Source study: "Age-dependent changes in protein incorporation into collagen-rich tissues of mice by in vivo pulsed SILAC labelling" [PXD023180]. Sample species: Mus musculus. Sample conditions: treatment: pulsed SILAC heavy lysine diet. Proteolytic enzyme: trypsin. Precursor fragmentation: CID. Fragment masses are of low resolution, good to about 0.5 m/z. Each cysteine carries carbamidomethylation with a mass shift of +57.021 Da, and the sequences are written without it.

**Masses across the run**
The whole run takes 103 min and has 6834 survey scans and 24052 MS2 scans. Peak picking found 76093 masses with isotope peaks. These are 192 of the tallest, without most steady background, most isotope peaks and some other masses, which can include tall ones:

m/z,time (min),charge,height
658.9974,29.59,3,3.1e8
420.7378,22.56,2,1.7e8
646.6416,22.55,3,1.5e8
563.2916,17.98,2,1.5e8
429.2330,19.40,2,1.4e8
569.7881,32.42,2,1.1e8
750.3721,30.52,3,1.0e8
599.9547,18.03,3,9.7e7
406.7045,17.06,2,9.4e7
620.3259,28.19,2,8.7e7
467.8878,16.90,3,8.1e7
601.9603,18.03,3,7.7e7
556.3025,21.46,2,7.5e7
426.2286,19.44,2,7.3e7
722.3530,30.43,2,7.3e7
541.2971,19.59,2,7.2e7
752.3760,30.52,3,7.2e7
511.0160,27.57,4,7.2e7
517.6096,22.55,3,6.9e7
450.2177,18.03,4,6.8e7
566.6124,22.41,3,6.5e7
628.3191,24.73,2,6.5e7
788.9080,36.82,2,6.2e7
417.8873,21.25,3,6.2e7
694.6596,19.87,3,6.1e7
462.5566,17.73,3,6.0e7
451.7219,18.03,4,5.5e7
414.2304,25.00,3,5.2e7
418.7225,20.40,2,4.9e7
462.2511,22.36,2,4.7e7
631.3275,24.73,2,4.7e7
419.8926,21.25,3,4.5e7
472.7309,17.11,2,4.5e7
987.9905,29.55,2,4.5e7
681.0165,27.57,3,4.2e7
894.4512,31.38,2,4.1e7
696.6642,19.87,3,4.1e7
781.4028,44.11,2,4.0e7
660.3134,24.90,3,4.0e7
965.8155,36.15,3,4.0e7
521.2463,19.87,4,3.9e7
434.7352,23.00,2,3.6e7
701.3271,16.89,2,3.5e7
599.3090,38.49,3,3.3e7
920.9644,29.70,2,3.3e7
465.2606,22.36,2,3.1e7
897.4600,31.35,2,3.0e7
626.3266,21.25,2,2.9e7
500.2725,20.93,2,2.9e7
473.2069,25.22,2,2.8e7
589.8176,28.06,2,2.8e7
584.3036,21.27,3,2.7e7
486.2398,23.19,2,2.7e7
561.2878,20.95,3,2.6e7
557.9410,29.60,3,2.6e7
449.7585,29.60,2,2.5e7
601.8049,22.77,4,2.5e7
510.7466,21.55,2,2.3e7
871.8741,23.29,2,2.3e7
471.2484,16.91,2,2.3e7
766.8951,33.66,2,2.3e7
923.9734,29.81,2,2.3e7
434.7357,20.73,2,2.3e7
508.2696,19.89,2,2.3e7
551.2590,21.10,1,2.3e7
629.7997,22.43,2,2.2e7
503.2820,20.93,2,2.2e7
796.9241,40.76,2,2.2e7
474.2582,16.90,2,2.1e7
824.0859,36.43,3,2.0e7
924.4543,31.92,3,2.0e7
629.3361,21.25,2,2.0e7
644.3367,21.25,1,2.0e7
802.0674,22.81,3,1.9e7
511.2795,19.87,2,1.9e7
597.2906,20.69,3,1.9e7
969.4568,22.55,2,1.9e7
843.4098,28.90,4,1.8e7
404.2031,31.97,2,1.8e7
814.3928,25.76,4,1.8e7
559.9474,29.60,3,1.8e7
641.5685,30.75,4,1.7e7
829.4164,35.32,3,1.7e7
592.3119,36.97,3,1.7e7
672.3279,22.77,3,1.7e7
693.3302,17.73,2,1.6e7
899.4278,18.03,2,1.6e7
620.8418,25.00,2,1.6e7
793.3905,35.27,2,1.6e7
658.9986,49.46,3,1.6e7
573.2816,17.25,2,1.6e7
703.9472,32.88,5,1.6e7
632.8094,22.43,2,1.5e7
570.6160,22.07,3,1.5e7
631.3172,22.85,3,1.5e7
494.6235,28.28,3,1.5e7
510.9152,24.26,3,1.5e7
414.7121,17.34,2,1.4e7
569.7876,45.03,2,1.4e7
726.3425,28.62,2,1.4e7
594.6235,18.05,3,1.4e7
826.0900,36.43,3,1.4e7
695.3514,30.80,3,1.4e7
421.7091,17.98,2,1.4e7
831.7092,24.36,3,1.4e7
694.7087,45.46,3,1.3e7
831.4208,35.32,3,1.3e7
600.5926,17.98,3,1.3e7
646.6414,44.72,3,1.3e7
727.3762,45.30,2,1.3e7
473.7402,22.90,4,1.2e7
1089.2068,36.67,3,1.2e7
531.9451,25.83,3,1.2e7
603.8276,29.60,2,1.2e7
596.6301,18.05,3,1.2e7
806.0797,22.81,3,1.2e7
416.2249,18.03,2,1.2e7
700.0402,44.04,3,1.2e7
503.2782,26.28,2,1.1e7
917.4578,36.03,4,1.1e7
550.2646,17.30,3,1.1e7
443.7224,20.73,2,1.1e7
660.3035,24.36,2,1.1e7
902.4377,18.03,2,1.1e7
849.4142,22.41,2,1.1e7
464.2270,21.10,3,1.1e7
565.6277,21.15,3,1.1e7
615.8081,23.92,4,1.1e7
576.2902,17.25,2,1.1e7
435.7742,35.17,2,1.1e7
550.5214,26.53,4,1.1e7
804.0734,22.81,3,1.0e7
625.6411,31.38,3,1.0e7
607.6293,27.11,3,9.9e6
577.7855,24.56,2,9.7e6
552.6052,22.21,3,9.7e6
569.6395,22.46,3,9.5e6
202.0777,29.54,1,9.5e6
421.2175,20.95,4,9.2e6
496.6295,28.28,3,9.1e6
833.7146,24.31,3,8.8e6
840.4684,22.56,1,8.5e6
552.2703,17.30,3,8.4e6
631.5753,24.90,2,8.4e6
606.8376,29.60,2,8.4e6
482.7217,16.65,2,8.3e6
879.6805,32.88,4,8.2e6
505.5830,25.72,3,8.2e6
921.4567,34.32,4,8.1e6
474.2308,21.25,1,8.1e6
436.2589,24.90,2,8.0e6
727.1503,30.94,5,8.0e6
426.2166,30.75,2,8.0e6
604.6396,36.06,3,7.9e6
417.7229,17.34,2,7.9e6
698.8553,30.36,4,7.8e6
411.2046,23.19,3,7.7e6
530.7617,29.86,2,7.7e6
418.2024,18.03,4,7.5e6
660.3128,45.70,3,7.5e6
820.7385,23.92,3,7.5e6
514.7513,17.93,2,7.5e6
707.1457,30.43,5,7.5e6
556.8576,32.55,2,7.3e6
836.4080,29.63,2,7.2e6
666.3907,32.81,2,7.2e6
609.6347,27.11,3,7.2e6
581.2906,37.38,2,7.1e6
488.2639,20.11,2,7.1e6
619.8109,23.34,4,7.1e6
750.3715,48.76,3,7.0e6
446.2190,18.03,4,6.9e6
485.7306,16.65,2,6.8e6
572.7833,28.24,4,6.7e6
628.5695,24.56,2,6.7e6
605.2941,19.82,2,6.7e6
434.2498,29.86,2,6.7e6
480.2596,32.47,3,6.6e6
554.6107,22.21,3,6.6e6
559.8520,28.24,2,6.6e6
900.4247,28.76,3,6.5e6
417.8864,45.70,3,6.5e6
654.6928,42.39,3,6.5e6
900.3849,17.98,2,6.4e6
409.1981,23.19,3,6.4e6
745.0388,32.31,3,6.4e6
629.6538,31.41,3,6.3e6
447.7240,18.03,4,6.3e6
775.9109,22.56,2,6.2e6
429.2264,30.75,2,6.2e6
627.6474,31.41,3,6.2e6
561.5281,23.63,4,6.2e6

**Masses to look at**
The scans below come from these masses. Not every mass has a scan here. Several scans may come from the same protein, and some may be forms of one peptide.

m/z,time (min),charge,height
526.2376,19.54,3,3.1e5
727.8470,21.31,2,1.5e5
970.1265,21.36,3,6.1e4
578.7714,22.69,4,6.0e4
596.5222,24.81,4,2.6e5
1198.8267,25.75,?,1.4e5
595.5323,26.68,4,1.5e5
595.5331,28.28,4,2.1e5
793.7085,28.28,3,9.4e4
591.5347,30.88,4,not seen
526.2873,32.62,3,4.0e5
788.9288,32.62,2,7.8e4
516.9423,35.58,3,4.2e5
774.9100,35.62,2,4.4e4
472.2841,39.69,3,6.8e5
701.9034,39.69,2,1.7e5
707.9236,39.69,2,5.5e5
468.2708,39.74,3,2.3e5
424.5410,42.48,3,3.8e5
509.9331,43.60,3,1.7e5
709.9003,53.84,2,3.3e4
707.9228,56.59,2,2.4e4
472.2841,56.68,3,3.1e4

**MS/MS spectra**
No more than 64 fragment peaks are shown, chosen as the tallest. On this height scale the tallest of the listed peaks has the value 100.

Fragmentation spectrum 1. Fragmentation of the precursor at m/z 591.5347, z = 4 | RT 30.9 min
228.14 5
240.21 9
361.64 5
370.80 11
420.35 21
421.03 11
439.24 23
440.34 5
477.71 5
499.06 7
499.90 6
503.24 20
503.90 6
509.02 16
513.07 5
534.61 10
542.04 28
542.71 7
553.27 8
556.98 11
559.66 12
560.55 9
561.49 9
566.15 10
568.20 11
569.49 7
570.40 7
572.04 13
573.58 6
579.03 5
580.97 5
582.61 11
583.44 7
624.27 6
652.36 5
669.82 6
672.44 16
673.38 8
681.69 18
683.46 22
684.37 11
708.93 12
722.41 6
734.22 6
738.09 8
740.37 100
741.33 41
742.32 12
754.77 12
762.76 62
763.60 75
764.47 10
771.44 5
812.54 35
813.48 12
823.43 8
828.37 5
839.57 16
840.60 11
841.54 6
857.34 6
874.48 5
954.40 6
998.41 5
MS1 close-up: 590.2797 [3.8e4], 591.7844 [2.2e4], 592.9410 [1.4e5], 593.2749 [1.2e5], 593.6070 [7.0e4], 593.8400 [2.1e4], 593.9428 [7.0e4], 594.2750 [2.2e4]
Peaks accounted for: y2 at 240.21 | y4 at 439.24 | y5 at 568.20 | y6 at 683.46 | y7 at 740.37 | y7++ at 370.80 | y8 at 839.57 | y12++ at 669.82 | y13++ at 734.22 | b5 at 553.27 | b6 at 652.36 | b8++ at 421.03 | b13++ at 681.69 | b15++ at 812.54 | b20+++ at 708.93 | y7-H2O at 722.41 | b8-NH3 at 823.43 | b13-H2O++ at 672.44 | y14+++ or b14+++ at 509.02 | y14++ or b14++ at 762.76 | y4 13C at 440.34 | y6 13C at 684.37 | y7 13C at 741.33
Peptide call: HQGVMVGMGQK(+6)DSYVGDEAQSK(+6), 0.99

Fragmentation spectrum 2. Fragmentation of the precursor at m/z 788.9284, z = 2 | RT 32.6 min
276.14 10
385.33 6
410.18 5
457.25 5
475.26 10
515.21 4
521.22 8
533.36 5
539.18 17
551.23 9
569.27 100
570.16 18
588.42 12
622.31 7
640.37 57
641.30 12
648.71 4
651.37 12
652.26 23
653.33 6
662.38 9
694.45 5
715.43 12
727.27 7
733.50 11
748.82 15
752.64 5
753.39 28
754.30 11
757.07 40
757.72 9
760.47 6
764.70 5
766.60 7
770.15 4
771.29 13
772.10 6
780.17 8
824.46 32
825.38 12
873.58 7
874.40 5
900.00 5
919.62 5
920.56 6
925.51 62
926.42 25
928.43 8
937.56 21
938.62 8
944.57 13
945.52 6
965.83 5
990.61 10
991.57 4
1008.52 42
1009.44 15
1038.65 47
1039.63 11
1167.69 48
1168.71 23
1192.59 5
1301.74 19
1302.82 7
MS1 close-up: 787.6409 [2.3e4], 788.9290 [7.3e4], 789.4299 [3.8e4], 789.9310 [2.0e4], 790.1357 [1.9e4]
Peaks accounted for: y3 at 385.33 | y5 at 569.27 | y6 at 640.37 | y8 at 824.46 | y9 at 925.51 | y10 at 1038.65 | y11 at 1167.69 | y12 at 1301.74 | y12++ at 651.37 | y13++ at 715.43 | b2 at 276.14 | b3 at 410.18 | b4 at 539.18 | b5 at 652.26 | b8 at 937.56 | b9 at 1008.52 | b11 at 1192.59 | y5-H2O at 551.23 | y6-H2O at 622.31 | b4-H2O at 521.22 | b8-H2O at 919.62 | b8-NH3 at 920.56 | b9-H2O at 990.61 | b6 or y7 at 753.39 | parent-H2O++ at 780.17 | y5 13C at 570.16 | y6 13C at 641.30 | b5 13C at 653.33 | y8 13C at 825.38 | y9 13C at 926.42 | b8 13C at 938.62 | b9 13C at 1009.44 | y10 13C at 1039.63 | y11 13C at 1168.71 | y12 13C at 1302.82
Peptide call: M(ox)QK(+6)EITALAPSTMK(+6), 0.99

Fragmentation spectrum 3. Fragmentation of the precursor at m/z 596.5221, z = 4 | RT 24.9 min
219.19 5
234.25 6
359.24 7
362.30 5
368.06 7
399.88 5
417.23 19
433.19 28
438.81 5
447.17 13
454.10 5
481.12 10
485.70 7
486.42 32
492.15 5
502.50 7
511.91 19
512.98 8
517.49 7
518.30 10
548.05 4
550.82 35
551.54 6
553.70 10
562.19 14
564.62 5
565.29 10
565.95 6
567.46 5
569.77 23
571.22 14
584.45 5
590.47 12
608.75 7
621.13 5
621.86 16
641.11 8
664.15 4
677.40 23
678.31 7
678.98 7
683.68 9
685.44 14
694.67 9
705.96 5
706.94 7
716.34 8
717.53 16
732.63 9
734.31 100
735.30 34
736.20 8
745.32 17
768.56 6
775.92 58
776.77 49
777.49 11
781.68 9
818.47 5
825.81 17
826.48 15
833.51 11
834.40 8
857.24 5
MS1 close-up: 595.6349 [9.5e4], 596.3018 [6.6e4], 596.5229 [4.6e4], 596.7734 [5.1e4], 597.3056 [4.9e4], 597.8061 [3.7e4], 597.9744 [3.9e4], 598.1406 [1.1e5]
Peaks accounted for: y2 at 234.25 | y3 at 362.30 | y4 at 433.19 | y5 at 562.19 | y6 at 677.40 | y7 at 734.31 | y8 at 833.51 | y8++ at 417.23 | y15+++ at 553.70 | b13++ at 694.67 | b14++ at 775.92 | b15++ at 825.81 | b15+++ at 550.82 | b16+++ at 569.77 | y7-H2O at 716.34 | b13-H2O++ at 685.44 | y6 13C at 678.31 | y7 13C at 735.30 | y8 13C at 834.40
Peptide call: HQGVM(ox)VGM(ox)GQKDSYVGDEAQSK, 0.70

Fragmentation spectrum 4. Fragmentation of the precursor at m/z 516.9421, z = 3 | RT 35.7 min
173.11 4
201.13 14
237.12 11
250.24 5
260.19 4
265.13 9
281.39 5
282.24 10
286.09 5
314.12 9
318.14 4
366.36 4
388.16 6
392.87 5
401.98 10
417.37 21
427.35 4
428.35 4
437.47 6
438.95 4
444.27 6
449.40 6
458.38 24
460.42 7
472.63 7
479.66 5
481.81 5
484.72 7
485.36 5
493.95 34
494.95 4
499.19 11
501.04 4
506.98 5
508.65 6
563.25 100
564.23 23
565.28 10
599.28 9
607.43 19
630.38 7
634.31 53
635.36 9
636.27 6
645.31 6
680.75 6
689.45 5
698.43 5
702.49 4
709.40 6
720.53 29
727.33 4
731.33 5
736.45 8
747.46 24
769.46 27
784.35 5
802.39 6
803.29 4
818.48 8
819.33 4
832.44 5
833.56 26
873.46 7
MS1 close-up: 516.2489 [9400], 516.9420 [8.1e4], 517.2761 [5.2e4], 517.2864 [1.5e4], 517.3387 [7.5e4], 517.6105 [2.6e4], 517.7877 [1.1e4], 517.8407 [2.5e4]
Peaks accounted for: y5 at 563.25 | y5++ at 282.24 | y6 at 634.31 | y7 at 747.46 | y8 at 818.48 | y9++ at 460.42 | y13++ at 709.40 | b3 at 388.16 | b5 at 630.38 | b6 at 731.33 | b7 at 802.39 | b7++ at 401.98 | b8++ at 458.38 | b9++ at 493.95 | b4-H2O at 499.19 | y5 13C at 564.23 | y6 13C at 635.36 | y8 13C at 819.33
Peptide call: MQKEITALAPSTMK, 0.99

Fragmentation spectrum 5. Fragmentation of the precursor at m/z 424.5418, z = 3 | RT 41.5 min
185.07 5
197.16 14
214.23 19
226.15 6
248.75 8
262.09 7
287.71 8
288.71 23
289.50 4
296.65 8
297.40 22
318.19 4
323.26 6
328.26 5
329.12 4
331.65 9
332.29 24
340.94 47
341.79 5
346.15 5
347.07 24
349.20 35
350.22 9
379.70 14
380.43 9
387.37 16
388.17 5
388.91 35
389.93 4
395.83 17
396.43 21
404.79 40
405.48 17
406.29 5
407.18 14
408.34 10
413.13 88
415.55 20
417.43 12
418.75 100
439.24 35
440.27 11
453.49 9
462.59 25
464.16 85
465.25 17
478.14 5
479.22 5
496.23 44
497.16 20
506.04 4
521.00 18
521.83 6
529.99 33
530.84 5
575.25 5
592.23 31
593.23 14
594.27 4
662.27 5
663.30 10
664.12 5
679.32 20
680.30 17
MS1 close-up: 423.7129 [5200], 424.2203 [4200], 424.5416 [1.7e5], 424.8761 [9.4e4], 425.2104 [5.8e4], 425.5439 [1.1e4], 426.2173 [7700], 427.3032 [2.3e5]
Peaks accounted for: y2 at 262.09 | y3 at 349.20 | y4 at 464.16 | y5 at 592.23 | y6 at 679.32 | y7++ at 388.91 | y8++ at 417.43 | y10++ at 529.99 | b2 at 214.23 | b4 at 439.24 | b5 at 496.23 | b5++ at 248.75 | b6++ at 297.40 | b7++ at 340.94 | b8++ at 404.79 | b8-H2O++ at 395.83 | parent-H2O+++ at 418.75 | y3 13C at 350.22 | b4 13C at 440.27 | y4 13C at 465.25 | b5 13C at 497.16
Peptide call: GRPQGPSQDSSR, 0.99

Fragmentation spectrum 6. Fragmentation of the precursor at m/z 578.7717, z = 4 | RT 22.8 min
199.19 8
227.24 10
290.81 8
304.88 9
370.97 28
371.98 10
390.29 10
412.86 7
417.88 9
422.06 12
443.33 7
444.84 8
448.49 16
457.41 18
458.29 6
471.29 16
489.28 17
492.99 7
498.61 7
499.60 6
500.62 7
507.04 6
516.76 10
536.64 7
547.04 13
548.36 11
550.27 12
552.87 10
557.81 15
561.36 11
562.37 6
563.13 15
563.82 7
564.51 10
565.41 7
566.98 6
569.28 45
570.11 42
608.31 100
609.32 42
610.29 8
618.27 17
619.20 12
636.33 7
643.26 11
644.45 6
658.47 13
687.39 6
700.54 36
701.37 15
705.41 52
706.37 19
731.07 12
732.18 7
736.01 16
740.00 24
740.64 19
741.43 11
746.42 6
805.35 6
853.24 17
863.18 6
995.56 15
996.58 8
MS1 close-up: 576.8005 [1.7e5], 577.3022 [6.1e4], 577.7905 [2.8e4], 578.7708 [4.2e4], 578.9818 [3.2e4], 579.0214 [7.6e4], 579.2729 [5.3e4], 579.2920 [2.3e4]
Peaks accounted for: y3 at 390.29 | y4 at 489.28 | y5 at 618.27 | y8++ at 457.41 | y10++ at 550.27 | y12++ at 658.47 | y13++ at 740.00 | y15+++ at 569.28 | b4 at 471.29 | b5 at 608.31 | b5++ at 304.88 | b7++ at 417.88 | b12++ at 700.54 | b13++ at 736.01 | a4 at 443.33 | y6 or b6 at 705.41 | b5 13C at 609.32
Peptide call: RSQVHPEYSEGEAHSEVSQR, 0.99

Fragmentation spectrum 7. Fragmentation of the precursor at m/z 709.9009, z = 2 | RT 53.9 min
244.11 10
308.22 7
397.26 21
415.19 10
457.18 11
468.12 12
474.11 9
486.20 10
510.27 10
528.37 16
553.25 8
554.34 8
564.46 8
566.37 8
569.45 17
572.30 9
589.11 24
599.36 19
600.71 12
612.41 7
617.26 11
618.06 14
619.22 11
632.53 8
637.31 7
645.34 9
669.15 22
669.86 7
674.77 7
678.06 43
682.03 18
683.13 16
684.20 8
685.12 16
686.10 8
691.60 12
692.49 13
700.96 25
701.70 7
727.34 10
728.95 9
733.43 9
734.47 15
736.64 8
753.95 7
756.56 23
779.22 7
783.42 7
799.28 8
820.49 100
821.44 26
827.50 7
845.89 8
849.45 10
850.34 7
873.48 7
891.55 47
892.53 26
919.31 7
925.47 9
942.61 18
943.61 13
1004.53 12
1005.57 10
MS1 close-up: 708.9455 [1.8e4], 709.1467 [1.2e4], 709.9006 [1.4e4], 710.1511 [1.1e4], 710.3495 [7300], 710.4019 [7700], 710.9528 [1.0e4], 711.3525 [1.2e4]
Peaks accounted for: y7 at 820.49 | y8 at 891.55 | y9 at 1004.53 | y11++ at 589.11 | b4 at 415.19 | b5 at 528.37 | b6 at 599.36 | b8 at 783.42 | y8-H2O at 873.48 | b4-H2O at 397.26 | b5-H2O at 510.27 | parent-H2O++ at 700.96 | y7 13C at 821.44 | y8 13C at 892.53
Peptide call: EITALAPSTM(ox)KIK, 0.65; or EITALAP(ox)STMKIK, 0.10
Same sequence; the site is what is uncertain.

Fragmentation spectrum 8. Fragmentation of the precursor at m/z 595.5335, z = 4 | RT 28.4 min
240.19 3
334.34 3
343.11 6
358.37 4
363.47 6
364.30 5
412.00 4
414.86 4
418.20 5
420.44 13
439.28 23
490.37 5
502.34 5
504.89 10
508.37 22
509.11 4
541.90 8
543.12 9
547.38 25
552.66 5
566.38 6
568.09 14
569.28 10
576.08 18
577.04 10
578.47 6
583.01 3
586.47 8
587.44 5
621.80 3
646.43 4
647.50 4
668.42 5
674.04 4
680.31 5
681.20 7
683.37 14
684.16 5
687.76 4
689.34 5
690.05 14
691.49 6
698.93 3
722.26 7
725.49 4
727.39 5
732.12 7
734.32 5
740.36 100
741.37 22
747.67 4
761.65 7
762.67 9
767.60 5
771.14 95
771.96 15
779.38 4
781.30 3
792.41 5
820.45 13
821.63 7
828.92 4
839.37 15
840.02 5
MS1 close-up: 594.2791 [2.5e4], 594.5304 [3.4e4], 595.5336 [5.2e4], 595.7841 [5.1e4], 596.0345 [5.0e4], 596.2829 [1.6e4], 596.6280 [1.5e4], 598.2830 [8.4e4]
Against scan 1, this peptide measures about 16.00 Da heavier. Recurring here: scan 1's y2, y4, y6 and y7. Moved by the same mass, divided by the ion's charge: scan 1's b6 to 668.42, b13++ to 689.34, b15++ to 820.45.
Peaks accounted for: y2 at 240.19 | y4 at 439.28 | y6 at 683.37 | y7 at 740.36 | y8++ at 420.44 | y14++ at 762.67 | b6 at 668.42 | b13++ at 689.34 | b14++ at 771.14 | b15++ at 820.45 | b15+++ at 547.38 | y8 or b8-NH3 at 839.37 | y7 13C at 741.37
Peptide call: HQGVM(ox)VGMGQK(+6)DSYVGDEAQSK(+6), 0.95

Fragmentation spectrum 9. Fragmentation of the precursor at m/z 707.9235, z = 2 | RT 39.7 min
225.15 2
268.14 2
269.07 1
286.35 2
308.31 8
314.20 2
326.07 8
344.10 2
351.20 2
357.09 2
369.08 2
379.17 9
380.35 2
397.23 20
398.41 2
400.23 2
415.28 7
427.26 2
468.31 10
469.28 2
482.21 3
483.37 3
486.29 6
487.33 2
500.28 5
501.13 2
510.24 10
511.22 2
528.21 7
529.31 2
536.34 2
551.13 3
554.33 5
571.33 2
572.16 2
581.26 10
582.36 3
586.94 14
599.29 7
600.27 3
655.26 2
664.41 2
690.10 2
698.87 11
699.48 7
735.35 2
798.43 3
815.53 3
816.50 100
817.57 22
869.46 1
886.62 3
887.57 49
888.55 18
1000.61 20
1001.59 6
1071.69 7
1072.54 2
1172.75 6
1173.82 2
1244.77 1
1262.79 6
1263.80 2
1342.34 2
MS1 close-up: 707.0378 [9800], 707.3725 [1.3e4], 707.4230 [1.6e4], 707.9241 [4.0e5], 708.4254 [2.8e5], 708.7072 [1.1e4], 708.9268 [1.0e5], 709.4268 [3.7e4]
Peaks accounted for: y7 at 816.50 | y8 at 887.57 | y9 at 1000.61 | y10 at 1071.69 | y11 at 1172.75 | y11++ at 586.94 | b4 at 415.28 | b5 at 528.21 | b6 at 599.29 | b12 at 1262.79 | y6-H2O++ at 351.20 | y7-H2O at 798.43 | b2-H2O at 225.15 | b3-H2O at 326.07 | b4-H2O at 397.23 | b5-H2O at 510.24 | b6-H2O at 581.26 | b12-H2O at 1244.77 | a5 at 500.28 | a6 at 571.33 | parent-H2O++ at 698.87 | b4-H2O 13C at 398.41 | b5-H2O 13C at 511.22 | b5 13C at 529.31 | b6 13C at 600.27 | y7 13C at 817.57 | y8 13C at 888.55 | y9 13C at 1001.59 | y10 13C at 1072.54 | y11 13C at 1173.82 | b12 13C at 1263.80
Peptide call: EITALAPSTMK(+6)IK(+6), 0.99

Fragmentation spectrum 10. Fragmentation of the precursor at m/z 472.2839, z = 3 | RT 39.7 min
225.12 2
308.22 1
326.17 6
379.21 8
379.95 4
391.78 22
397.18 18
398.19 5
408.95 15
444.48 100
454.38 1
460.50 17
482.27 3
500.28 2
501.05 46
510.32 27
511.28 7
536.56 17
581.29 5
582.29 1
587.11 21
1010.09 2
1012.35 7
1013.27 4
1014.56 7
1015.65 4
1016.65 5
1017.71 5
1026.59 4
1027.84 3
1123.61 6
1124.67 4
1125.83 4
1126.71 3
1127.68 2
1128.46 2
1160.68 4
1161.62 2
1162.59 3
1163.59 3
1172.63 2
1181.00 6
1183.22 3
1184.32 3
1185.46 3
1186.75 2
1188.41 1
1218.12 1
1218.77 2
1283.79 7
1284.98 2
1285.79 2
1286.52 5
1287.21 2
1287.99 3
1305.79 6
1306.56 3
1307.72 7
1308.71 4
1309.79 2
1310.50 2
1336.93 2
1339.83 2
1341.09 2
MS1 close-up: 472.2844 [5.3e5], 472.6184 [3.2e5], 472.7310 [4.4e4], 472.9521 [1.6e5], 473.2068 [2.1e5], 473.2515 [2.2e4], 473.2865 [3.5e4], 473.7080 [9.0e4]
Peaks accounted for: y7++ at 408.95 | y8++ at 444.48 | y9++ at 501.05 | y10++ at 536.56 | y11 at 1172.63 | y11++ at 587.11 | y11+++ at 391.78 | b3-H2O at 326.17 | b4-H2O at 397.18 | b5-H2O at 510.32 | b6-H2O at 581.29 | b4-H2O 13C at 398.19 | b5-H2O 13C at 511.28 | b6-H2O 13C at 582.29
Peptide call: EITALAPSTMK(+6)IK(+6), 0.99

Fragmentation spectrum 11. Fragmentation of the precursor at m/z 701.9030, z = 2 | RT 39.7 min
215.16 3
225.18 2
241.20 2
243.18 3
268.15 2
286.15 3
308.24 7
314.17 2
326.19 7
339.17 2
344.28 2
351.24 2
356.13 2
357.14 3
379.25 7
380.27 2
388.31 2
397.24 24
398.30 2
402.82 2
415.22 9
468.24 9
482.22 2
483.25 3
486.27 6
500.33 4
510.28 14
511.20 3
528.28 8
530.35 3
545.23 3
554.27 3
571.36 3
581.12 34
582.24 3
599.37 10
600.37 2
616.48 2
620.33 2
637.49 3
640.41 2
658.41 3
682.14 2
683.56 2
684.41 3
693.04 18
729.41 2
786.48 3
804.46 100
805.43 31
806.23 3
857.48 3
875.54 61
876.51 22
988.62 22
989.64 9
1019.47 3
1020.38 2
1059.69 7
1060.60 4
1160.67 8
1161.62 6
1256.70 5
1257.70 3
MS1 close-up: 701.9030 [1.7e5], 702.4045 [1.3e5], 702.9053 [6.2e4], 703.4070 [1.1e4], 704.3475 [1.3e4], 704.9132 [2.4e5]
Against scan 10, this peptide measures about 12.04 Da lighter. Moved by the same mass, divided by the ion's charge: that scan's y10++ to 530.35, y11 to 1160.67, y11++ to 581.12.
Peaks accounted for: y3 at 388.31 | y5 at 620.33 | y7 at 804.46 | y8 at 875.54 | y9 at 988.62 | y10 at 1059.69 | y10++ at 530.35 | y11 at 1160.67 | y11++ at 581.12 | y12++ at 637.49 | b3 at 344.28 | b4 at 415.22 | b5 at 528.28 | b6 at 599.37 | y7-H2O at 786.48 | y8-H2O at 857.48 | b2-H2O at 225.18 | b3-H2O at 326.19 | b4-H2O at 397.24 | b5-H2O at 510.28 | a2 at 215.16 | a5 at 500.33 | a6 at 571.36 | parent-H2O++ at 693.04 | b4-H2O 13C at 398.30 | b5-H2O 13C at 511.20 | b6 13C at 600.37 | y7 13C at 805.43 | y8 13C at 876.51 | y9 13C at 989.64 | y10 13C at 1060.60 | y11 13C at 1161.62
Peptide call: EITALAPSTMKIK, 0.99

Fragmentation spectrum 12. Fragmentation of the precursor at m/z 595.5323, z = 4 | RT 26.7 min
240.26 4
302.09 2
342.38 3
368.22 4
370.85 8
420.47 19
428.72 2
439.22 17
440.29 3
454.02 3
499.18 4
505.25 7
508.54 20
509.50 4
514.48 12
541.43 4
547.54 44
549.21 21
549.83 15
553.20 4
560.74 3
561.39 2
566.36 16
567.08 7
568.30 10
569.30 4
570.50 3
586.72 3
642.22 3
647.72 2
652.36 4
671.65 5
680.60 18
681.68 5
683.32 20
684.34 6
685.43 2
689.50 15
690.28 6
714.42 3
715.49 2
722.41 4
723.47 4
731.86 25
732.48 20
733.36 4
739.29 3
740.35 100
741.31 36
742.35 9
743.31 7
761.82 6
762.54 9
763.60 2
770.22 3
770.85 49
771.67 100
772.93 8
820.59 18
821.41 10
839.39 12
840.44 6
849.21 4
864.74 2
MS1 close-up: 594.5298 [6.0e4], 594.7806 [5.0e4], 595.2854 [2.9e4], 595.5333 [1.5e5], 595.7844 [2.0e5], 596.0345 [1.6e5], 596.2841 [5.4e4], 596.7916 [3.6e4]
The same precursor as scan 8, but 2 min earlier. A modification may sit on another residue here, which would move the fragments between the two sites. Recurring here: scan 8's b15++, b15+++, y2, y4, y6, y7, y8++ and y14++.
Peaks accounted for: y2 at 240.26 | y3 at 368.22 | y4 at 439.22 | y5 at 568.30 | y6 at 683.32 | y7 at 740.35 | y7++ at 370.85 | y8 at 839.39 | y8++ at 420.47 | y14++ at 762.54 | b5 at 553.20 | b6 at 652.36 | b13++ at 689.50 | b14++ at 770.85 | b14+++ at 514.48 | b15++ at 820.59 | b15+++ at 547.54 | b16+++ at 566.36 | y4 13C at 440.29 | y5 13C at 569.30 | y6 13C at 684.34 | y7 13C at 741.31 | y8 13C at 840.44
Peptide call: HQGVMVGM(ox)GQK(+6)DSYVGDEAQSK(+6), 0.95; or HQGVM(ox)VGMGQK(+6)DSYVGDEAQSK(+6), 0.05
Same sequence; the site is what is uncertain.

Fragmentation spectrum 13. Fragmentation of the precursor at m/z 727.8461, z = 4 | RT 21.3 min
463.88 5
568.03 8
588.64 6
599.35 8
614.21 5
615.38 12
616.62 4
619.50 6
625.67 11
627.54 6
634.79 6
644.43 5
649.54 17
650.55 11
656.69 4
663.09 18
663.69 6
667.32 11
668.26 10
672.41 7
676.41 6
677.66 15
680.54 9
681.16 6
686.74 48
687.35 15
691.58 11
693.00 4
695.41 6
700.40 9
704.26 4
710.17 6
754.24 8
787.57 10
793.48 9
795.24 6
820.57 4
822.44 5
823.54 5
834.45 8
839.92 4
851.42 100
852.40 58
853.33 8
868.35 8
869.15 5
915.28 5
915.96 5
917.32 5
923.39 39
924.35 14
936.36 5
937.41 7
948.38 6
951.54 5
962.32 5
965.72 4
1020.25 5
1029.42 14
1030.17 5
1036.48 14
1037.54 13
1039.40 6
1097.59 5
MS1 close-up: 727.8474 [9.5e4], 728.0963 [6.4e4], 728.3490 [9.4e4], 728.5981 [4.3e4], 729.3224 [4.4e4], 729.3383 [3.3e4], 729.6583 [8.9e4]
Peaks accounted for: y6 at 667.32 | y7 at 754.24 | y8 at 851.42 | y10 at 1036.48 | b9 at 923.39 | b11 at 1097.59 | b13++ at 691.58 | b20++ at 1029.42 | b20+++ at 686.74 | y8-NH3 at 834.45 | y8 13C at 852.40 | b9 13C at 924.35
Peptide call: GRPQGPSQDSSRQPQAGHGQPSQSGYGR picked at isotope +1, 0.80

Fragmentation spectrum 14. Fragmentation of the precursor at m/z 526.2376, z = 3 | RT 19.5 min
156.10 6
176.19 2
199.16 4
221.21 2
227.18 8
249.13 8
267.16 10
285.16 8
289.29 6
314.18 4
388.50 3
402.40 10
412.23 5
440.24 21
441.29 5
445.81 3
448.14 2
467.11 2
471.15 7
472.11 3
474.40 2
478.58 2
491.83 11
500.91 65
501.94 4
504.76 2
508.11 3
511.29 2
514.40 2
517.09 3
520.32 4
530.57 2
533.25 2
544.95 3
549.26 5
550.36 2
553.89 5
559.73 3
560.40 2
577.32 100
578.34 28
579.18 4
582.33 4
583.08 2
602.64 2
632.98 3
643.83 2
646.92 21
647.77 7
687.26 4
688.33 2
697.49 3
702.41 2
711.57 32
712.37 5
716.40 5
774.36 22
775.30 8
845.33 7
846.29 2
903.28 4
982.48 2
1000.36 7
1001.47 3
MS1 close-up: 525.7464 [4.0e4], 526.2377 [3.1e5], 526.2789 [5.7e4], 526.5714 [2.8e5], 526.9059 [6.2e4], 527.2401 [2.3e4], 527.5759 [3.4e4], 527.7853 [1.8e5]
Peaks accounted for: y1 at 156.10 | y2 at 285.16 | y4 at 471.15 | y6 at 687.26 | y7 at 774.36 | y8 at 903.28 | y9 at 1000.36 | y9++ at 500.91 | b4 at 440.24 | b5 at 577.32 | b7++ at 402.40 | b8++ at 445.81 | b10++ at 553.89 | b12++ at 646.92 | b13++ at 711.57 | y2-H2O at 267.16 | y9-H2O++ at 491.83 | b4 13C at 441.29 | y4 13C at 472.11 | b5 13C at 578.34 | y7 13C at 775.30 | y9 13C at 1001.47
Peptide call: RSPVHPESSEGEEH, 0.99

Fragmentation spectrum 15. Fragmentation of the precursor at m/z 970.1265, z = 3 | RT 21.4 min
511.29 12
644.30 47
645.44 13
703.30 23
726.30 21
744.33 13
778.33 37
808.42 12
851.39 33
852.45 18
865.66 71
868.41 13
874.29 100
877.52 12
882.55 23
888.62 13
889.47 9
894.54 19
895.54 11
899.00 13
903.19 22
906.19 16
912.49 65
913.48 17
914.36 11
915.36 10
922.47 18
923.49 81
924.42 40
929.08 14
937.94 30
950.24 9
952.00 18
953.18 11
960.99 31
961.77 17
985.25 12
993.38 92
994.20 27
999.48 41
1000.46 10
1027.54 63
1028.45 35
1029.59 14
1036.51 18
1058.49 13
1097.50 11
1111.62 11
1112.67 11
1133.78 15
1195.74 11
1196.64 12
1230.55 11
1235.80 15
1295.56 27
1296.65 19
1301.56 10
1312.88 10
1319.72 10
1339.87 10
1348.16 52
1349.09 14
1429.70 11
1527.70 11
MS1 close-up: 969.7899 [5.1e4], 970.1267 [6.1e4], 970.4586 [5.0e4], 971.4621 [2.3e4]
Peaks accounted for: y8 at 851.39 | y10 at 1036.51 | y12 at 1230.55 | y13 at 1301.56 | y14 at 1429.70 | y17++ at 906.19 | y19++ at 993.38 | y26+++ at 899.00 | b8 at 808.42 | b9 at 923.49 | b11 at 1097.50 | b17++ at 868.41 | y8 13C at 852.45 | b9 13C at 924.42
Peptide call: GRPQGPSQDSSRQPQAGHGQPSQSGYGR picked at isotope +1, 0.40; or GRPQGPSQDSSRQPQ(deam)AGHGQPSQSGYGR, 0.30; or GRPQGPSQDSSRQ(deam)PQAGHGQPSQSGYGR, 0.15
Either deamidation, or the instrument picked a heavier isotope.

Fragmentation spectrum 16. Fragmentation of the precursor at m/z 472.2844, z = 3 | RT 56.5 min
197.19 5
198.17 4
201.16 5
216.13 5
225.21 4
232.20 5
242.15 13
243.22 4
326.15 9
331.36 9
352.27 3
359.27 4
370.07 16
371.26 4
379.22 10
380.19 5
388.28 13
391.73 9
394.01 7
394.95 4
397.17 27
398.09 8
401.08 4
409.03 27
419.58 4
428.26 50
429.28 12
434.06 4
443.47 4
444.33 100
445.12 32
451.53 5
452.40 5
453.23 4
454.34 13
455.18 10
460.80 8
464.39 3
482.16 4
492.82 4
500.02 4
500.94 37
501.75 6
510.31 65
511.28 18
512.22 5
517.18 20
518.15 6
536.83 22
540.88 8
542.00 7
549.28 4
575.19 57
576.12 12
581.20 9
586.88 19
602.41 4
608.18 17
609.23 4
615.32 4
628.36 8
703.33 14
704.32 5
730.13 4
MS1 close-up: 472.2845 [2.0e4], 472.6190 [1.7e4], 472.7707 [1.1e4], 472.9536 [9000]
The same precursor as scan 10, but 17 min later. Recurring here: that scan's y7++, y8++, y9++, y10++ and y11++.
Peaks accounted for: y7++ at 409.03 | y8++ at 444.33 | y9++ at 500.94 | y10++ at 536.83 | y11++ at 586.88 | b11++ at 575.19 | b3-H2O at 326.15 | b4-H2O at 397.17 | b5-H2O at 510.31 | b4-H2O 13C at 398.09 | b5-H2O 13C at 511.28
Peptide call: EITALAPSTMK(+6)IK(+6), 0.99

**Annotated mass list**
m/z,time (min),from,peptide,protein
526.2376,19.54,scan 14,RSPVHPESSEGEEH,Flg2
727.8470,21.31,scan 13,GRPQGPSQDSSRQPQAGHGQPSQSGYGR picked at isotope +1 (uncertain),"Flg2, if the peptide is right"
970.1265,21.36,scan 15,GRPQGPSQDSSRQPQAGHGQPSQSGYGR picked at isotope +1 (uncertain),Flg2
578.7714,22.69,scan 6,RSQVHPEYSEGEAHSEVSQR,Flg2
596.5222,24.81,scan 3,HQGVM(ox)VGM(ox)GQKDSYVGDEAQSK (uncertain),"Acta1 (or a close relative), if the peptide is right"
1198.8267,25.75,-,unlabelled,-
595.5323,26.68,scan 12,HQGVMVGM(ox)GQK(+6)DSYVGDEAQSK(+6) (site uncertain),Acta1 (or a close relative)
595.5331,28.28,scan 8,HQGVM(ox)VGMGQK(+6)DSYVGDEAQSK(+6),Acta1 (or a close relative)
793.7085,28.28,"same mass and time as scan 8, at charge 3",HQGVM(ox)VGMGQK(+6)DSYVGDEAQSK(+6),Acta1 (or a close relative)
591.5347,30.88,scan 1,HQGVMVGMGQK(+6)DSYVGDEAQSK(+6),Acta1 (or a close relative)
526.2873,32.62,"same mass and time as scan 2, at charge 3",M(ox)QK(+6)EITALAPSTMK(+6),Acta1 (or a close relative)
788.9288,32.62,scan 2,M(ox)QK(+6)EITALAPSTMK(+6),Acta1 (or a close relative)
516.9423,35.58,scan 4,MQKEITALAPSTMK,Acta1 (or a close relative)
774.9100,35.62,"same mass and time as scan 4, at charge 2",MQKEITALAPSTMK,Acta1 (or a close relative)
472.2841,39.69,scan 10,EITALAPSTMK(+6)IK(+6),Acta1 (or a close relative)
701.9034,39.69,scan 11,EITALAPSTMKIK,Acta1 (or a close relative)
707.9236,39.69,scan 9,EITALAPSTMK(+6)IK(+6),Acta1 (or a close relative)
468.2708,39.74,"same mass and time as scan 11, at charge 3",EITALAPSTMKIK,Acta1 (or a close relative)
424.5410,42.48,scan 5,GRPQGPSQDSSR,Flg2
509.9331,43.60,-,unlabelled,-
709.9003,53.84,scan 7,EITALAPSTM(ox)KIK (uncertain),"Acta1 (or a close relative), if the peptide is right"
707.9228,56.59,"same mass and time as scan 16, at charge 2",EITALAPSTMK(+6)IK(+6),Acta1 (or a close relative)
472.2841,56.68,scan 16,EITALAPSTMK(+6)IK(+6),Acta1 (or a close relative)

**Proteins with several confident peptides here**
- Scans 1, 2, 4, 8, 9, 10, 11, 12 and 16: 3 peptides of Actin, alpha skeletal muscle (Acta1, P68134). These scans cover residues 42-63 and 315-330 of its 377 residues. Each could also come from a close relative. Scans 3 and 7 may belong here too.
- Scans 5, 6, 14 and 15: 4 peptides of Filaggrin family member 2 (Flg2, A0AAA9WWH7). These scans cover residues 941-954, 984-1011 and 1015-1034 of its 6708 residues. Scan 13 may belong here too.